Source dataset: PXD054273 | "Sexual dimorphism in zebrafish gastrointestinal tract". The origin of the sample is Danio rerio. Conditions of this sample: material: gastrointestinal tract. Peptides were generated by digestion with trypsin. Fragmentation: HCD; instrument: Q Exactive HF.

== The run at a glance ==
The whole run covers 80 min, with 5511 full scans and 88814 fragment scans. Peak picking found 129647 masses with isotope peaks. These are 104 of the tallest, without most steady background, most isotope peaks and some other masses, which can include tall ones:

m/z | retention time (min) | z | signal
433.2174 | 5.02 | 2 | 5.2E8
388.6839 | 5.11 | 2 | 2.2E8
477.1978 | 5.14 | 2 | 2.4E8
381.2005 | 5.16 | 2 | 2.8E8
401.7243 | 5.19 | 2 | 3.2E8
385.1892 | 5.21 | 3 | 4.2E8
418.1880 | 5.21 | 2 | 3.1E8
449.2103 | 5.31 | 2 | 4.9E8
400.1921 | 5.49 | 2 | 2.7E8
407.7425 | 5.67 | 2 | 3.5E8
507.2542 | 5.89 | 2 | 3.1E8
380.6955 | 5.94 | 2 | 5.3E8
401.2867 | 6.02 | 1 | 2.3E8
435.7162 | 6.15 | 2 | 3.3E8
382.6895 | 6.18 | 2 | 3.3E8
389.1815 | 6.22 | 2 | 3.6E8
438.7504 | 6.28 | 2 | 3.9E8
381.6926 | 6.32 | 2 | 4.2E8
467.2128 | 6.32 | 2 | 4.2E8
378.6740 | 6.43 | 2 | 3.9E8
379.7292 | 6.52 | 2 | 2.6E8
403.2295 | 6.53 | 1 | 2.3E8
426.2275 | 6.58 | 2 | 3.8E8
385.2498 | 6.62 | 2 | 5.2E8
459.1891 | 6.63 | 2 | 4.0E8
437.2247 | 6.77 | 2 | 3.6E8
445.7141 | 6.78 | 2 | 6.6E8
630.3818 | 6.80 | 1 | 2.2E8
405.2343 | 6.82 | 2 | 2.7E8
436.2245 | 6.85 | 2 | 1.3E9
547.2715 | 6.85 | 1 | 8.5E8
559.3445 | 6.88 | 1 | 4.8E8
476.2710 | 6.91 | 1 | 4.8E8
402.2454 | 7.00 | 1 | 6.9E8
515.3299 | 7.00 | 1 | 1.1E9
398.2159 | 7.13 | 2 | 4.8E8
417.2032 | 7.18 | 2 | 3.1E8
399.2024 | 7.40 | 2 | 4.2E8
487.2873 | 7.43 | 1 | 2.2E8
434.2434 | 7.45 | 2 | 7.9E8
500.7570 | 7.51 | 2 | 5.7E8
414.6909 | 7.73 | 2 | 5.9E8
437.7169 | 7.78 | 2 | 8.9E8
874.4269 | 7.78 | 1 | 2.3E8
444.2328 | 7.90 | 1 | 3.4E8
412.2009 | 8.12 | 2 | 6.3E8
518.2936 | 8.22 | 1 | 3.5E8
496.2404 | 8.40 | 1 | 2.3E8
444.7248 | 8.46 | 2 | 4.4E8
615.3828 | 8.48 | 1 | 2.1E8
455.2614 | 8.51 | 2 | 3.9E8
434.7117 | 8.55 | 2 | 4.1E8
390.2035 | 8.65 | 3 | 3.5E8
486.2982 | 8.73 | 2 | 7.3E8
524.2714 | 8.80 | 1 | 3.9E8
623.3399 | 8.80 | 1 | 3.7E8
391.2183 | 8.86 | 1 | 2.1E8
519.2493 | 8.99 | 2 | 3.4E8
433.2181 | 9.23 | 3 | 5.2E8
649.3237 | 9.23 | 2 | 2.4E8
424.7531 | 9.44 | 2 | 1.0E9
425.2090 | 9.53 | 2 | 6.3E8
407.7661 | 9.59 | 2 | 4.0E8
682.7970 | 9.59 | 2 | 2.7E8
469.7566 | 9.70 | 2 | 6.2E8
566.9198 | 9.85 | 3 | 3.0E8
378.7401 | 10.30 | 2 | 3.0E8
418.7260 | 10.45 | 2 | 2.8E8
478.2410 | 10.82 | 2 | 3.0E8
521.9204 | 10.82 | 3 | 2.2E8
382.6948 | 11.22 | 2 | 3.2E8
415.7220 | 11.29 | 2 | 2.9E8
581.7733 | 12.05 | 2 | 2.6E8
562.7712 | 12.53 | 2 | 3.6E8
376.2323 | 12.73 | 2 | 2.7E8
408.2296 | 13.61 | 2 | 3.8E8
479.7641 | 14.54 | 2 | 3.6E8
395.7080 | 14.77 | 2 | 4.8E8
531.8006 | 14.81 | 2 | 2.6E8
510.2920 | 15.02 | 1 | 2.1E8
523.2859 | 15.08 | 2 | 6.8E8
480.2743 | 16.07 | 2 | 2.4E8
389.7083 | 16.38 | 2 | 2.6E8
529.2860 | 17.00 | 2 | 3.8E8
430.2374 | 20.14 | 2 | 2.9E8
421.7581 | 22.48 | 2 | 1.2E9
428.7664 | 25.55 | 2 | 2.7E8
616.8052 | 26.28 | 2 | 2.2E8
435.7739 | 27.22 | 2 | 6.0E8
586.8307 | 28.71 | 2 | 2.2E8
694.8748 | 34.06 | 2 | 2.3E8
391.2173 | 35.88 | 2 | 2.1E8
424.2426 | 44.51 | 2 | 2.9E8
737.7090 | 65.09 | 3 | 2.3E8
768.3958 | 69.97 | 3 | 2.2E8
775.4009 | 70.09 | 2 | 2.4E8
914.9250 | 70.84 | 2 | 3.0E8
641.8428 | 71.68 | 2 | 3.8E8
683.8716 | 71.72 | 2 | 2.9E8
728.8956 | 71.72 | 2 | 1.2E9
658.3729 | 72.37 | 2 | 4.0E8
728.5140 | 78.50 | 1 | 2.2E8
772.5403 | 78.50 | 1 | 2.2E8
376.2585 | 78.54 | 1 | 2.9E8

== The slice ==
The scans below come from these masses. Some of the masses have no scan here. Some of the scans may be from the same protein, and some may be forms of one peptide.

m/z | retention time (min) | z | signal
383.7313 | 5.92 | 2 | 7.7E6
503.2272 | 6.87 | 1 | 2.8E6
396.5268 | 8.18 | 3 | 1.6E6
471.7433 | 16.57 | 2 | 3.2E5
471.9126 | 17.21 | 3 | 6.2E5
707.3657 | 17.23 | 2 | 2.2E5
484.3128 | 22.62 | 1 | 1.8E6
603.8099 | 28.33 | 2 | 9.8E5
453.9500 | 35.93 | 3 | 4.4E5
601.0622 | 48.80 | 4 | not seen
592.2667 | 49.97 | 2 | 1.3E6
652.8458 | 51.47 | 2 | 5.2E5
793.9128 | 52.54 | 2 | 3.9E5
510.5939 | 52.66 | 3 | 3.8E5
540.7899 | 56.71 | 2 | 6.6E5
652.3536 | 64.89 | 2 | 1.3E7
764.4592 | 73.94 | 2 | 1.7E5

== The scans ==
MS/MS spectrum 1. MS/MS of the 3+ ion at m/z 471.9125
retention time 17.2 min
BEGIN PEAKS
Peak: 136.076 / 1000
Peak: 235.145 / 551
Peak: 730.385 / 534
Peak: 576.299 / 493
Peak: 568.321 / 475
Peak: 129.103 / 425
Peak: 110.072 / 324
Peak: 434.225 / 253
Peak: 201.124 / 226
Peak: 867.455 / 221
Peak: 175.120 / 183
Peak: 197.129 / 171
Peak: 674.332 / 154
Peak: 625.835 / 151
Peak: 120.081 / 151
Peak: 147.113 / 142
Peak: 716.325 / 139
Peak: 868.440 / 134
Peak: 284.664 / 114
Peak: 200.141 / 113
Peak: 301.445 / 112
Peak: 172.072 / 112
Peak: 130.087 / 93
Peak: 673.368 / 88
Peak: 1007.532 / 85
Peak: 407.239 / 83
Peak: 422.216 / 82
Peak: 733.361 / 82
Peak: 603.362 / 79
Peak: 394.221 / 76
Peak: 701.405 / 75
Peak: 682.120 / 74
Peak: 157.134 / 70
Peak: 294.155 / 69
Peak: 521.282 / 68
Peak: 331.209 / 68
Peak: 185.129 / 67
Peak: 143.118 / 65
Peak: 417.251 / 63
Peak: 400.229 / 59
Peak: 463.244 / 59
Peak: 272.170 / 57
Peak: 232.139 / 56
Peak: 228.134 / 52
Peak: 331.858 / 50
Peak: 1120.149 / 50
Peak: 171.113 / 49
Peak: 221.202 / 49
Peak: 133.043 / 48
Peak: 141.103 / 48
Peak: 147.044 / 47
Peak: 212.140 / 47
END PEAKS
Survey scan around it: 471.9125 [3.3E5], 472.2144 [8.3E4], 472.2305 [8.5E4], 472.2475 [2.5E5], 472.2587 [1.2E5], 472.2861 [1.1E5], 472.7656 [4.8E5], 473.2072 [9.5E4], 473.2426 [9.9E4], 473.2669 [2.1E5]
Top candidate: YVGNIHGNEVVGR, near certain, 99%
Source protein: Carboxypeptidase M isoform X1 (cpm, A0AC58J6L8)
Explained peaks:
110.072,immonium H
136.076,immonium Y
172.072,int(GN)
175.120,y1+
200.141,int(NI-CO)
228.134,int(NI)
232.139,y2+
235.145,a2+
331.209,y3+
422.216,int(GNIH)
434.225,y8++
576.299,y11++
625.835,y12++
673.368,y6+
730.385,y7+
867.455,y8+

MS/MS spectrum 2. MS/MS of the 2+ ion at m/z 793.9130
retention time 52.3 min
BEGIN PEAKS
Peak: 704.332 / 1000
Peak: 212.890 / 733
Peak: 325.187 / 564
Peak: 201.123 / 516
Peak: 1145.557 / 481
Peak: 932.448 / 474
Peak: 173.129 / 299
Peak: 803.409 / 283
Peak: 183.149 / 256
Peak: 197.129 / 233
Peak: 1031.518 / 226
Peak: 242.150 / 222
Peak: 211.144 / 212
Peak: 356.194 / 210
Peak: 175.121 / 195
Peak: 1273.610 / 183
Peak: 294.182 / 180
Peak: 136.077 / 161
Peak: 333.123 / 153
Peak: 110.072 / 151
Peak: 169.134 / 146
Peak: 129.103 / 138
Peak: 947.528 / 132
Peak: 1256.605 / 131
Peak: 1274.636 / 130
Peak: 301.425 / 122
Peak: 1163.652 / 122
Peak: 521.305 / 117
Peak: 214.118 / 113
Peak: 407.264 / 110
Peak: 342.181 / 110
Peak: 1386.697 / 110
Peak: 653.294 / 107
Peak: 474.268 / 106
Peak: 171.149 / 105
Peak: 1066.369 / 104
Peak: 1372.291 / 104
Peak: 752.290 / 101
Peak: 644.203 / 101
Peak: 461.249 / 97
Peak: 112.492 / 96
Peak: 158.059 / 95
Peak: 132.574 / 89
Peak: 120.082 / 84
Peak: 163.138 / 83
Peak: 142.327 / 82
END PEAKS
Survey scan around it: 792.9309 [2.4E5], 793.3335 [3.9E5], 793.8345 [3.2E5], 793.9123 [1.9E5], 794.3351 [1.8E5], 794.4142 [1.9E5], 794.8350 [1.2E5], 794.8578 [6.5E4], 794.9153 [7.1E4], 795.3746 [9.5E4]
Top candidate: TVIQNVEVPYGPDR, near certain, 99%
Source protein: Carboxypeptidase M isoform X1 (cpm, A0AC58J6L8)
Explained peaks:
136.077,immonium Y
169.134,int(VP-CO)
173.129,a2+
175.121,y1+
197.129,int(VP)
201.123,b2+
214.118,int(NV)
242.150,int(IQ)
356.194,int(IQN)
704.332,y6+
803.409,y7+
932.448,y8+
1031.518,y9+
1145.557,y10+
1256.605,y11-NH3+
1273.610,y11+
1386.697,y12+

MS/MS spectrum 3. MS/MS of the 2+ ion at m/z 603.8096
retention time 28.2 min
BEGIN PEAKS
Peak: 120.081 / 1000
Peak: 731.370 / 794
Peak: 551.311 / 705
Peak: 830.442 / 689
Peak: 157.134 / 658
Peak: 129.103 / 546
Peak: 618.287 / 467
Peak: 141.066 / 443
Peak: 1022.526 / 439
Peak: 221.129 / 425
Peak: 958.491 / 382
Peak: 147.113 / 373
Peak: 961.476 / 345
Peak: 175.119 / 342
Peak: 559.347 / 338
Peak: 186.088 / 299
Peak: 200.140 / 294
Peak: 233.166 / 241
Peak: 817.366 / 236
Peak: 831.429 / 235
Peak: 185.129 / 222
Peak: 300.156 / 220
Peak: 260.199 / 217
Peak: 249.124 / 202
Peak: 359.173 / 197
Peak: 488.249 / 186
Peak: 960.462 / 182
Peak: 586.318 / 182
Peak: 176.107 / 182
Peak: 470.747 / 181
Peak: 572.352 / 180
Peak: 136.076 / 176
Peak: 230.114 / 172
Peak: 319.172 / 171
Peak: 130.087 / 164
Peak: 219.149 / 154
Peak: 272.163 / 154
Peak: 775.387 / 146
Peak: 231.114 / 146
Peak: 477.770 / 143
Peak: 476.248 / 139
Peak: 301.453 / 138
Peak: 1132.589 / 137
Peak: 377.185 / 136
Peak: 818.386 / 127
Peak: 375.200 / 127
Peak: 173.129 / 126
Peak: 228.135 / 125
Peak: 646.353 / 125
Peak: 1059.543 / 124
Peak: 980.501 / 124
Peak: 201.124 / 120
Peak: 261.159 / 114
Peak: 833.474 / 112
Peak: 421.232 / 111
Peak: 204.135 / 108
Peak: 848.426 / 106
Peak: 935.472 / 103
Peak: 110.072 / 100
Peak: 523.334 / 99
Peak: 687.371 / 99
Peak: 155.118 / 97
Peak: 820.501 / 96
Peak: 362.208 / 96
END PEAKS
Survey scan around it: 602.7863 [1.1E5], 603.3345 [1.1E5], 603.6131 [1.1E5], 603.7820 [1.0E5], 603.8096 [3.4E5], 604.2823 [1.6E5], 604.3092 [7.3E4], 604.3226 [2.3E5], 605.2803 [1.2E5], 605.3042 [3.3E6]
Top candidate: FTQVLNEAER, near certain, 99%
Source protein: Catalase (cat, Q9PT92)
Explained peaks:
120.081,immonium F
175.119,y1+
221.129,a2+
231.114,b2-H2O+
249.124,b2+
359.173,b3-H2O+
375.200,y3+
377.185,b3+
470.747,y8-H2O++
476.248,b4+
618.287,y5+
731.370,y6+
830.442,y7+
958.491,y8+
1059.543,y9+

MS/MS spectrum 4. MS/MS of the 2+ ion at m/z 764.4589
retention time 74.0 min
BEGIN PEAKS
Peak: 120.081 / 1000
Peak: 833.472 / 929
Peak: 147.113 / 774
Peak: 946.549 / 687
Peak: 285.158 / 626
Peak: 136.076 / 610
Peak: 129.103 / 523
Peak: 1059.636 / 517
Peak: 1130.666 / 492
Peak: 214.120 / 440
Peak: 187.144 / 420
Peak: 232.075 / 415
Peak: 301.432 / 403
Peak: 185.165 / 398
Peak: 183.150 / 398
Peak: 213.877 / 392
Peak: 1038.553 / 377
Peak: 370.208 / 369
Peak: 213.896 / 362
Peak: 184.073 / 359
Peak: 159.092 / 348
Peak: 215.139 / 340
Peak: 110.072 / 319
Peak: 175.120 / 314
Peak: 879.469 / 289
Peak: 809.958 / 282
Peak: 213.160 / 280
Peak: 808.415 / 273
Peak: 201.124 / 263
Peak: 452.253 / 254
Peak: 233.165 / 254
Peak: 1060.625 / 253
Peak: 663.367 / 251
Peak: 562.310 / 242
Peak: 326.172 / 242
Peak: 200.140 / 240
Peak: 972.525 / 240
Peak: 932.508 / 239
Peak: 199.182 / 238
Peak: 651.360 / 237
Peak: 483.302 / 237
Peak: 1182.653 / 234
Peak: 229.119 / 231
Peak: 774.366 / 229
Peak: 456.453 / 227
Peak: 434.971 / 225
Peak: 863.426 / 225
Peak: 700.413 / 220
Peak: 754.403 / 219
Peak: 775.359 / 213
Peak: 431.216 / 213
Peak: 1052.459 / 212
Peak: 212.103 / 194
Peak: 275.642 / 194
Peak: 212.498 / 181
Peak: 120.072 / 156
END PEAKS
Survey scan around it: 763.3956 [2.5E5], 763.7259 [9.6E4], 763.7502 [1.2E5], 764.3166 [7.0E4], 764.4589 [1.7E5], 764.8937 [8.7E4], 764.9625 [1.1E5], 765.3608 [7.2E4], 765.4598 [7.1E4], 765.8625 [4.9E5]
Top candidate: VNALAILGITGSSLAK, near certain, 99%
Source protein: HEAT repeat-containing 3 (heatr3, Q6P3I0)
Explained peaks:
129.103,y1-H2O+
147.113,y1+
200.140,y2-H2O+
201.124,y2-NH3+
214.120,b2+
285.158,b3+
370.208,int(NALA)
452.253,b5-NH3+
562.310,y6+
663.367,y7+
833.472,y9+
946.549,y10+
1059.636,y11+
1130.666,y12+

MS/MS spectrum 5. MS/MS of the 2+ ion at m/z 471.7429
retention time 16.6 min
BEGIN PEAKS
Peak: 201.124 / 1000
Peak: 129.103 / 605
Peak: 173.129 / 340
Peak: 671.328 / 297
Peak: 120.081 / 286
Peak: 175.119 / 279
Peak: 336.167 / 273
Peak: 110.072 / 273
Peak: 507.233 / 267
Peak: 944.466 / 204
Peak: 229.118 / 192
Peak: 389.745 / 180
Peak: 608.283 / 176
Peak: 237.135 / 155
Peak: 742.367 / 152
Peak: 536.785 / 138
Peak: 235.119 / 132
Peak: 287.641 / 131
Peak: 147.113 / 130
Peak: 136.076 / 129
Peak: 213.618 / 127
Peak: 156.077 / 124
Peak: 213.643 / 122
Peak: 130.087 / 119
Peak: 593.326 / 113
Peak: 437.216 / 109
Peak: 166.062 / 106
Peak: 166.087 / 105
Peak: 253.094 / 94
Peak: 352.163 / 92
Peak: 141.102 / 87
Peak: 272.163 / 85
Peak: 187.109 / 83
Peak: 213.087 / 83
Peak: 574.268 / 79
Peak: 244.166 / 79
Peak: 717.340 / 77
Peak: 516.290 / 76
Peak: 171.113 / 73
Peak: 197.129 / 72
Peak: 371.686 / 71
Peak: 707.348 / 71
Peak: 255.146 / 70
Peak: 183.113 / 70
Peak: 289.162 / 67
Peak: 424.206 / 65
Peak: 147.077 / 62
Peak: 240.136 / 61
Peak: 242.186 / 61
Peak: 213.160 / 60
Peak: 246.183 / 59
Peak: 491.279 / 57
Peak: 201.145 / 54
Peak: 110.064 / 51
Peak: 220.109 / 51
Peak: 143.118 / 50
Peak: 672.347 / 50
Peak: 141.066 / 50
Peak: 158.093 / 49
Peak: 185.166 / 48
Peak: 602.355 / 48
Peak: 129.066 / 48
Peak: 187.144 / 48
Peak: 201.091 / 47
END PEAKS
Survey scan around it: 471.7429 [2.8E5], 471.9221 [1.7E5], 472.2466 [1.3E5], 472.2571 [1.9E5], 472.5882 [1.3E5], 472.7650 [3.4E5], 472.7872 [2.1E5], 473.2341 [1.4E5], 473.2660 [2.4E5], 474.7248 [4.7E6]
Top candidate: SLAPHFDR, near certain, 99%
Source protein: Hexosyltransferase (b3gnt2a, A0A8M2B700)
Explained peaks:
110.072,immonium H
120.081,immonium F
158.093,y1-NH3+
173.129,a2+
175.119,y1+
183.113,b2-H2O+
201.124,b2+
235.119,int(PH)
244.166,a3+
272.163,b3+
287.641,y4++
336.167,y5++
371.686,y6++
437.216,y3+
671.328,y5+
742.367,y6+

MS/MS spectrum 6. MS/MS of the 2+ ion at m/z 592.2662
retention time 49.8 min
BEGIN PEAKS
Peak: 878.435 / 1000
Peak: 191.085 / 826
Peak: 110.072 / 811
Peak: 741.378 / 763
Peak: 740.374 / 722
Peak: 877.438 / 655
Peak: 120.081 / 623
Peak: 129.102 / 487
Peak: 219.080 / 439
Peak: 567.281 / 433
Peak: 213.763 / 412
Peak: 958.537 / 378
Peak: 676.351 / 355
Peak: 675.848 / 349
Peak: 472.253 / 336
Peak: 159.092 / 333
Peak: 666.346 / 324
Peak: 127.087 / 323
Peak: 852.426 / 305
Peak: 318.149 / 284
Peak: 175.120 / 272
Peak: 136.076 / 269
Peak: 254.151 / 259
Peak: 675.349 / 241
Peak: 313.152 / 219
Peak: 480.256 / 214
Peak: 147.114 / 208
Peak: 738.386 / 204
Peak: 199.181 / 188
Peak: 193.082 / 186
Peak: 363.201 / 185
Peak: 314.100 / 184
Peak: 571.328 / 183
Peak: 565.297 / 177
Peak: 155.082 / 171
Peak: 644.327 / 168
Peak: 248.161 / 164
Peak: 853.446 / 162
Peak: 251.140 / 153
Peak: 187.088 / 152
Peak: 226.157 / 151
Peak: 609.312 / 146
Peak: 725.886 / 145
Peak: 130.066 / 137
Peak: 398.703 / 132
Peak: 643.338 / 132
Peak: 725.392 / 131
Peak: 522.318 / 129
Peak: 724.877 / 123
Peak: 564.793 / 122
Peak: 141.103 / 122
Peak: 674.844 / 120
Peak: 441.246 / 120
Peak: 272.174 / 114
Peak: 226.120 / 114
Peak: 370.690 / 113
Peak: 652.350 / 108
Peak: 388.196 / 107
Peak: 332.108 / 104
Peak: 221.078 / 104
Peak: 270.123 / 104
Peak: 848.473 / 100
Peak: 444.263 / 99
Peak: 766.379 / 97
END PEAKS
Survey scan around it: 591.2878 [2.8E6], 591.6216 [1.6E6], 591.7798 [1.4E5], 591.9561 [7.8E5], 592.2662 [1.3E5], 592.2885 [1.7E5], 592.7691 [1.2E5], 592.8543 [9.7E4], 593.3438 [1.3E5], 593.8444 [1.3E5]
Top candidate: unknown

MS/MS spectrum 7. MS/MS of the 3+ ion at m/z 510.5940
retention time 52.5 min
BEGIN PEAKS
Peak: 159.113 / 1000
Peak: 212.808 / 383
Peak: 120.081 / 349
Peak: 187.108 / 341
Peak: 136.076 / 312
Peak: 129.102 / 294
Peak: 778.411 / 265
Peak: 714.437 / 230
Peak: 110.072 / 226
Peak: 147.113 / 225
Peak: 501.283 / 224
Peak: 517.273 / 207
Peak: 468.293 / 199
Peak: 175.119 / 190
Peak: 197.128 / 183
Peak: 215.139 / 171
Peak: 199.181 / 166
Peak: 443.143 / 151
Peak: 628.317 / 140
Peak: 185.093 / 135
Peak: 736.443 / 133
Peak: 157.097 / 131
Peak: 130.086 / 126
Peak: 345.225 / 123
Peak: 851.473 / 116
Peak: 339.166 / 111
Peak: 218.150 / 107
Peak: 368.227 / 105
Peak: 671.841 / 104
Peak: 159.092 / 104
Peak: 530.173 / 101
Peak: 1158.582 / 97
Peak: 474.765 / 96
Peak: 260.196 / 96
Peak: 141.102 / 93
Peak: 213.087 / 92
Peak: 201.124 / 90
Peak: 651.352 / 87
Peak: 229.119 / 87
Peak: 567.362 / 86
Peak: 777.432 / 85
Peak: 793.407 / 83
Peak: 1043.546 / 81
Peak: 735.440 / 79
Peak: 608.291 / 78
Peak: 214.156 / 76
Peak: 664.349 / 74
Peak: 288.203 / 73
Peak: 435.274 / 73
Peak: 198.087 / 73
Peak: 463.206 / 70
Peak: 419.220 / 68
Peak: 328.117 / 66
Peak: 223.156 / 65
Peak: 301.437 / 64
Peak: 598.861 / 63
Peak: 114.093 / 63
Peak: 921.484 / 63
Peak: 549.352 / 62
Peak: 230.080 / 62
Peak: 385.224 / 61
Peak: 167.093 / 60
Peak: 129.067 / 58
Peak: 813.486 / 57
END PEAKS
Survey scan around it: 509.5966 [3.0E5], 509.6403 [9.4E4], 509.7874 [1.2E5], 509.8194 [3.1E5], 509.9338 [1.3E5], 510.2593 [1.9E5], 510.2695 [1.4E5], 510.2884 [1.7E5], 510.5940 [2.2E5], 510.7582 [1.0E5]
Top candidate: SVSPDDDVFVHLAK picked at isotope +1, near certain, 99%
Source protein: Carboxypeptidase M isoform X1 (cpm, A0AC58J6L8)
Explained peaks:
110.072,immonium H
120.081,immonium F
129.102,y1-H2O+
130.086,y1-NH3+
147.113,y1+
159.113,a2+
187.108,b2+
201.124,y2-NH3+
218.150,y2+
328.117,int(PDD)
419.220,y11+++
443.143,int(PDDD)
468.293,y4+
567.362,y5+
628.317,y11++
671.841,y12++
714.437,y6+
813.486,y7+
1043.546,y9+
1158.582,y10+

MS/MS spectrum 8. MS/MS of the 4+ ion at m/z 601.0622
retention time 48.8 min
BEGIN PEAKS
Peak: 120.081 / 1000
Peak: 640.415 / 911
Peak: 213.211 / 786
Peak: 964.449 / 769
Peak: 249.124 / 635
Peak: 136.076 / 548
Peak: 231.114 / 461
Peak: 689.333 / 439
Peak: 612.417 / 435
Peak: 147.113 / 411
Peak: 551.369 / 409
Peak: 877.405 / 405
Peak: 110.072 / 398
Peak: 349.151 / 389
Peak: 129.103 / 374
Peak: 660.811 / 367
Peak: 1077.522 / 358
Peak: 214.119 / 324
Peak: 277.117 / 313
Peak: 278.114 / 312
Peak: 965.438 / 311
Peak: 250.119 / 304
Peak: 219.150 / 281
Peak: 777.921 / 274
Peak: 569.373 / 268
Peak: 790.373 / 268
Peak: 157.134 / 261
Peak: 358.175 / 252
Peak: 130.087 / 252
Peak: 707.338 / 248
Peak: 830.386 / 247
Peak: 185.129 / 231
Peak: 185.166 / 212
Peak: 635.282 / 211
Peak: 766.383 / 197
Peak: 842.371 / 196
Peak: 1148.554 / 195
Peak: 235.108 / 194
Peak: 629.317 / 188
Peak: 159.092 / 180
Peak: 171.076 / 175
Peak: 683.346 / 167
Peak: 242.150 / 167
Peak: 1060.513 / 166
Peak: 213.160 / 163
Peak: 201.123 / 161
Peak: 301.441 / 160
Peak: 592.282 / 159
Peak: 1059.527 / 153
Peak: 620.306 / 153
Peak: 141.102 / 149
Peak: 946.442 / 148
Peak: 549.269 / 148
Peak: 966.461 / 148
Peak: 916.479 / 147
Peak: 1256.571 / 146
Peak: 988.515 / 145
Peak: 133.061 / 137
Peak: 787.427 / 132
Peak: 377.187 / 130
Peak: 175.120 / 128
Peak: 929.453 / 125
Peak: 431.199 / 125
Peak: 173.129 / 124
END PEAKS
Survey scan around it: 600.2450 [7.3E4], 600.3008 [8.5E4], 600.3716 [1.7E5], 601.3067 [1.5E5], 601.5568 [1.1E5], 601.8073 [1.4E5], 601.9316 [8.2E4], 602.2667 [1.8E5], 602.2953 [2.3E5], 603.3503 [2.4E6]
Top candidate: no reliable match

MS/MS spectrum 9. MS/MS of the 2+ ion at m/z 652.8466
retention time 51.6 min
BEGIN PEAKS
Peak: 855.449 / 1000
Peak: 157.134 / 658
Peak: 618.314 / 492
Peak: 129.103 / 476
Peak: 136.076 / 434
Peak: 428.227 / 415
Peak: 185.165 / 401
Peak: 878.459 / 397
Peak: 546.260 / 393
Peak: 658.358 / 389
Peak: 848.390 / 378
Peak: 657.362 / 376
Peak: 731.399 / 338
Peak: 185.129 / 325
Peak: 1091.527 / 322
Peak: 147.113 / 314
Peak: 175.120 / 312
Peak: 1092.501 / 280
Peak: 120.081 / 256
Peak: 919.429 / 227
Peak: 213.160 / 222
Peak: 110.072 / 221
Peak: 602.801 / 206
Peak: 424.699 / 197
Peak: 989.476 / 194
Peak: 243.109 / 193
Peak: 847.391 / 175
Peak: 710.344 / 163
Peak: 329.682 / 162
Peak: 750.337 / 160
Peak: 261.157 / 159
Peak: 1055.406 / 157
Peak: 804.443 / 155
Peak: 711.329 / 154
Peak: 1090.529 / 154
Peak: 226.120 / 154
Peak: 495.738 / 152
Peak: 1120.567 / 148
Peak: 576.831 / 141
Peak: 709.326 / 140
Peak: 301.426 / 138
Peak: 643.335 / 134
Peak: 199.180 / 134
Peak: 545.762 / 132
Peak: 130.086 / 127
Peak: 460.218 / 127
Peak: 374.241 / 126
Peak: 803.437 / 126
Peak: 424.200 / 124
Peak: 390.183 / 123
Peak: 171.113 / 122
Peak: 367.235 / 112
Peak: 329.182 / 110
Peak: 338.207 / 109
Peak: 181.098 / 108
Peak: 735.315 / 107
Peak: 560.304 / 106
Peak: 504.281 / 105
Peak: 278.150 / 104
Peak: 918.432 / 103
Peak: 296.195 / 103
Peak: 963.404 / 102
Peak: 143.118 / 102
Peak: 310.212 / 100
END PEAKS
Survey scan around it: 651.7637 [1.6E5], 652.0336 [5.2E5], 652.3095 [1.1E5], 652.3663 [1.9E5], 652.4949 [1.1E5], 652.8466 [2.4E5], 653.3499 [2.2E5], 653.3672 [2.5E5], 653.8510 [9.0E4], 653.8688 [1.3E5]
Top candidate: AINQFLN[Deamidated]ELNK, very likely, 95%
Source protein: Deoxyribonuclease (dnase1l4.2, Q6P4U8)
Explained peaks:
120.081,immonium F
129.103,y1-H2O+
130.086,y1-NH3+
147.113,y1+
157.134,a2+
185.129,b2+
261.157,y2+
374.241,y3+
618.314,y5+
731.399,y6+
878.459,y7+
1120.567,y9+

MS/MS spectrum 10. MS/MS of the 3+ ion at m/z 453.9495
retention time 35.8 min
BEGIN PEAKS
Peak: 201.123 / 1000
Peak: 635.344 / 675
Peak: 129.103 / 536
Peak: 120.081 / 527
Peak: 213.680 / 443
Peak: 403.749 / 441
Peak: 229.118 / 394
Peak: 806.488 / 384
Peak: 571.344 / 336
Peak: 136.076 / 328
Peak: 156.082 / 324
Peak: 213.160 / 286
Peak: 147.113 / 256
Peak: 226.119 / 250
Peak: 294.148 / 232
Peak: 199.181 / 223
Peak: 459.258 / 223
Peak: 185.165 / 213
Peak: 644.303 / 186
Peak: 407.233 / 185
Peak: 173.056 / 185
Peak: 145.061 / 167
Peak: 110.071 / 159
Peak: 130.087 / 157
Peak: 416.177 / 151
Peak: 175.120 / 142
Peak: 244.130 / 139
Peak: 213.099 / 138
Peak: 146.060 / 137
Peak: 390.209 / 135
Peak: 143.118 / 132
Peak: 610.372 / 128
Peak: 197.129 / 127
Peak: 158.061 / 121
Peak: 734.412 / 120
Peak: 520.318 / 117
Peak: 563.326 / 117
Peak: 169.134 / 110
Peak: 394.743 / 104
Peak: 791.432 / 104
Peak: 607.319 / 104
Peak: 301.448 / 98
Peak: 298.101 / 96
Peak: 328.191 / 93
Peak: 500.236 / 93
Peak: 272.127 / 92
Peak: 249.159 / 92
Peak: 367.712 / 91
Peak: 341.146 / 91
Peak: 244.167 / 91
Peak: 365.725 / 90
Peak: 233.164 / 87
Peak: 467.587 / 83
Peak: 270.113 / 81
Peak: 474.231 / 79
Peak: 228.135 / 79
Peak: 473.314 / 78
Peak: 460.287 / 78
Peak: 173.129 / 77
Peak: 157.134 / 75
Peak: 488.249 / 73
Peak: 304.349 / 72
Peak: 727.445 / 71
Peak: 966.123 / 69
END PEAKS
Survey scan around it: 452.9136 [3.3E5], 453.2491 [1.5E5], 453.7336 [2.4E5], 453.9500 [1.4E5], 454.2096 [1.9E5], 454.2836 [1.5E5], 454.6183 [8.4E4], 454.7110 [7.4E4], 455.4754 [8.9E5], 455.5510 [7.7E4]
Top candidate: DLVLIPVHTKPK, near certain, 99%
Source protein: Deoxyribonuclease (dnase1l4.2, Q6P4U8)
Explained peaks:
110.071,immonium H
129.103,y1-H2O+
130.087,y1-NH3+
147.113,y1+
201.123,a2+
229.118,b2+
244.167,y2+
328.191,b3+
394.743,y7-H2O++
403.749,y7++
460.287,y8++
473.314,y4+
610.372,y5+
806.488,y7+

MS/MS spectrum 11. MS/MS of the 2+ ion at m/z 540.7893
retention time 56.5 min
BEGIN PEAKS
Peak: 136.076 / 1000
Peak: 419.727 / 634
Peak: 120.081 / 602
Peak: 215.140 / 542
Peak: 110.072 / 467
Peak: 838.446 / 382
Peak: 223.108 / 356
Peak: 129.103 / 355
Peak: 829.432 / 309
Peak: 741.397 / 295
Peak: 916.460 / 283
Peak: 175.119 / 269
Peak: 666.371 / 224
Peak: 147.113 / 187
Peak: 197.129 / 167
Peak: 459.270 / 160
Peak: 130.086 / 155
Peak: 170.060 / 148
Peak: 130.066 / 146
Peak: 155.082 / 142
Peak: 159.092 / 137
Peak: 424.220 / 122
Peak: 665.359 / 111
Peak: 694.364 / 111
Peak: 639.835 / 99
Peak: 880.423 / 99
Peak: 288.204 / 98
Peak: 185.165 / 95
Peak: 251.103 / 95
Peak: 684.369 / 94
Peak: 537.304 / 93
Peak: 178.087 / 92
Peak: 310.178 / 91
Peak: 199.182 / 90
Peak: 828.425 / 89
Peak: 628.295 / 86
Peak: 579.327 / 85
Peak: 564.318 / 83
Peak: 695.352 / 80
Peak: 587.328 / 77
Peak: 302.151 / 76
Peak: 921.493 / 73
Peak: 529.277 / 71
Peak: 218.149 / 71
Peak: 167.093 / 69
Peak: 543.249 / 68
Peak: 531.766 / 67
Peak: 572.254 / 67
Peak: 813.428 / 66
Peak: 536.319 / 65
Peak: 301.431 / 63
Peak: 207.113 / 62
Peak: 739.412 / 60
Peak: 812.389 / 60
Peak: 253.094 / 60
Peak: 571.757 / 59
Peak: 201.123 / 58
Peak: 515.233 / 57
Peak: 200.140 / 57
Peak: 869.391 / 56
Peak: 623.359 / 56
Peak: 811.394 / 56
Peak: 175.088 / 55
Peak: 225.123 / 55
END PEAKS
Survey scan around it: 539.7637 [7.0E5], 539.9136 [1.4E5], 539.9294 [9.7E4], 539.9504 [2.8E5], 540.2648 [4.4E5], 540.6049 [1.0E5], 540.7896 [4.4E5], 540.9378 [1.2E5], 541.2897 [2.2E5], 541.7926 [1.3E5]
Top candidate: ELPGFINYK, near certain, 99%
Source protein: Interferon-induced GTP-binding protein MxA (mxa, Q8JH68) (or a close relative)
Explained peaks:
120.081,immonium F
129.103,y1-H2O+
130.086,y1-NH3+
136.076,immonium Y
147.113,y1+
155.082,int(PG)
215.140,a2+
225.123,b2-H2O+
302.151,int(PGF)
310.178,y2+
419.727,y7++
424.220,y3+
529.277,int(PGFIN)
537.304,y4+
684.369,y5+
741.397,y6+
838.446,y7+
916.460,b8-H2O+

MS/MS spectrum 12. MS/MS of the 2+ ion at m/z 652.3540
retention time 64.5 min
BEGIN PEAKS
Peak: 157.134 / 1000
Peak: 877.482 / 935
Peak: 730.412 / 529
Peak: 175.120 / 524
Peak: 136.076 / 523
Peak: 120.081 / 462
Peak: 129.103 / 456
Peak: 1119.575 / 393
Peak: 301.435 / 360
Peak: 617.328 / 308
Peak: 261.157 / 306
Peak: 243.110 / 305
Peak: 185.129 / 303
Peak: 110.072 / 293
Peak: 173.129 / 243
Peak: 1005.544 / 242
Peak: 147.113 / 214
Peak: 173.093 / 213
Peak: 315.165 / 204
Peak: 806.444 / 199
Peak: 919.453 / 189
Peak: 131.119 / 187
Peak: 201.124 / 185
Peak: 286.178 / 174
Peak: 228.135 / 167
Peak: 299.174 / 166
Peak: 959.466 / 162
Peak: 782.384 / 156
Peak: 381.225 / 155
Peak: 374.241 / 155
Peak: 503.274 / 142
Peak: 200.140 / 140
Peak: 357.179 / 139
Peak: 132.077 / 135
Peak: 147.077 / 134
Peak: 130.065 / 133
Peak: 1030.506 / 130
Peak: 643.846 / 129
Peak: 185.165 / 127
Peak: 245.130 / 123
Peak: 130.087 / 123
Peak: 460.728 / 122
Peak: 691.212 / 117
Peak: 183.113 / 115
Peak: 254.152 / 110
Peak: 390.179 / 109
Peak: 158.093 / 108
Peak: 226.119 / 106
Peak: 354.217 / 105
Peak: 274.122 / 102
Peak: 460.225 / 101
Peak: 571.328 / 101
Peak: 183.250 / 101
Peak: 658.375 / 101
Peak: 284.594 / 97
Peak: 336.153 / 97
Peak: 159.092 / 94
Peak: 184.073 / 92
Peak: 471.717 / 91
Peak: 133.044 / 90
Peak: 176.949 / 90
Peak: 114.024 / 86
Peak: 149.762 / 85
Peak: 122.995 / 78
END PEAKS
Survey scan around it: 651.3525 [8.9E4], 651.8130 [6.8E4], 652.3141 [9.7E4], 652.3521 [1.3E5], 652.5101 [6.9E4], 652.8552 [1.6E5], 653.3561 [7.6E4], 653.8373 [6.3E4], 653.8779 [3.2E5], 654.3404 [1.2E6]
Against scan 9, this peptide measures about 0.99 Da lighter. Recurring here: that scan's b2+, y1+, y2+ and y3+. Shifted by that mass: that scan's y5+ to 617.328, y6+ to 730.412, y7+ to 877.482, y9+ to 1119.575.
Top candidate: AINQFLNELNK, near certain, 99%
Source protein: Deoxyribonuclease (dnase1l4.2, Q6P4U8)
Explained peaks:
120.081,immonium F
129.103,y1-H2O+
130.087,y1-NH3+
147.113,y1+
157.134,a2+
185.129,b2+
200.140,int(IN-CO)
228.135,int(IN)
243.110,int(NQ)
261.157,y2+
299.174,b3+
357.179,int(LNE)
374.241,y3+
390.179,int(NQF)
617.328,y5+
643.846,parent-NH3++
730.412,y6+
877.482,y7+
1005.544,y8+
1119.575,y9+

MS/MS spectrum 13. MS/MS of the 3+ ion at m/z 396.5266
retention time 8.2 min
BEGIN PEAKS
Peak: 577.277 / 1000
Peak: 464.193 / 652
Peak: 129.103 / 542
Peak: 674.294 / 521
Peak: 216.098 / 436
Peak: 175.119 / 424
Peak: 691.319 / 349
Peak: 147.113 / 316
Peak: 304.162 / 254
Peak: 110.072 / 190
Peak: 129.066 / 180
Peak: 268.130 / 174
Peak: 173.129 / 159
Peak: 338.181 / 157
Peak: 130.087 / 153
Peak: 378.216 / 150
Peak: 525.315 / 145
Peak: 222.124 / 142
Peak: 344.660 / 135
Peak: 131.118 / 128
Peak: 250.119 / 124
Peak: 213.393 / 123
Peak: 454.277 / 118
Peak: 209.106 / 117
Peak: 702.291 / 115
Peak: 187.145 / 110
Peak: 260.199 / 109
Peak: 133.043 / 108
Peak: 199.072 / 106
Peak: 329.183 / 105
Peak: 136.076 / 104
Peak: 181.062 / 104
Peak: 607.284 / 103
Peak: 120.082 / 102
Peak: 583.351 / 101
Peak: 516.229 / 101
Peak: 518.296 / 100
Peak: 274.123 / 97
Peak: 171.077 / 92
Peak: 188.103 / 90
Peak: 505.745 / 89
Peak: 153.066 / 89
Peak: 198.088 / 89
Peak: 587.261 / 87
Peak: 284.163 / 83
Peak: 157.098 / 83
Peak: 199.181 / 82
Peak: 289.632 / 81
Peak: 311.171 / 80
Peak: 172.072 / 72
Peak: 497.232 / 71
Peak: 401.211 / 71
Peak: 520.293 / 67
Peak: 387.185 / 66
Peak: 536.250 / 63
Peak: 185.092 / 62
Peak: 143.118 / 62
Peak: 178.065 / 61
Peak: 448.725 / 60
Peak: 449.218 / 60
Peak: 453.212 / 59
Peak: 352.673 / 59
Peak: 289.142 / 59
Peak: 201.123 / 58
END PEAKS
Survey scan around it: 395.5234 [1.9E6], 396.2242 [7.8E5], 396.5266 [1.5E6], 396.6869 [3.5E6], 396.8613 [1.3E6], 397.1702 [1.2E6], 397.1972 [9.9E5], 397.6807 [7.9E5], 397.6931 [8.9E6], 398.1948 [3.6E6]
Top candidate: LC[Carbamidomethyl]QNM[Oxidation]AGHLK, very likely, 90%
Source protein: Catalase (cat, Q9PT92)
Explained peaks:
110.072,immonium H
129.103,y1-H2O+
130.087,y1-NH3+
133.043,immonium C(cam)
147.113,y1+
260.199,y2+
274.123,b2+
449.218,y8-NH3++
454.277,y4+
516.229,b4+
525.315,y5+

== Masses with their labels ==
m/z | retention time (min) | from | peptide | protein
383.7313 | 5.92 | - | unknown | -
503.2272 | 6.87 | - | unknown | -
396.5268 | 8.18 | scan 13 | LC[Carbamidomethyl]QNM[Oxidation]AGHLK | cat
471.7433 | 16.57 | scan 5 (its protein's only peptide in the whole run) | SLAPHFDR | b3gnt2a (rests on one peptide)
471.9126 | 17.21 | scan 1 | YVGNIHGNEVVGR | cpm
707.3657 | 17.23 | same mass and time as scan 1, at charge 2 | YVGNIHGNEVVGR | cpm
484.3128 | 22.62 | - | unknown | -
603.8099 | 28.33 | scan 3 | FTQVLNEAER | cat
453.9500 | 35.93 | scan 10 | DLVLIPVHTKPK | dnase1l4.2
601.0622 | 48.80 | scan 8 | unknown | -
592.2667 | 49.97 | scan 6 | unknown | -
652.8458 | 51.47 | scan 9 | AINQFLN[Deamidated]ELNK | dnase1l4.2
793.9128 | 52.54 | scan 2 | TVIQNVEVPYGPDR | cpm
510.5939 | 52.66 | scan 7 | SVSPDDDVFVHLAK picked at isotope +1 | cpm
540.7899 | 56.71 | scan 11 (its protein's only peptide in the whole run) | ELPGFINYK | mxa (or a close relative) (rests on one peptide)
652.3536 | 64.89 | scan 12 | AINQFLNELNK | dnase1l4.2
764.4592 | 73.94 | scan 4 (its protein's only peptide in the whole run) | VNALAILGITGSSLAK | heatr3 (rests on one peptide)

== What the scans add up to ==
- Scans 1, 2 and 7: 3 peptides of Carboxypeptidase M isoform X1 (cpm, A0AC58J6L8). These scans cover residues 77-89, 213-226 and 370-383 of its 446 residues.
- Scans 3 and 13: 2 peptides of Catalase (cat, Q9PT92). These scans cover residues 447-456 and 459-468 of its 526 residues.
- Scans 9, 10 and 12: 2 peptides of Deoxyribonuclease (dnase1l4.2, Q6P4U8). These scans cover residues 47-57 and 129-140 of its 282 residues.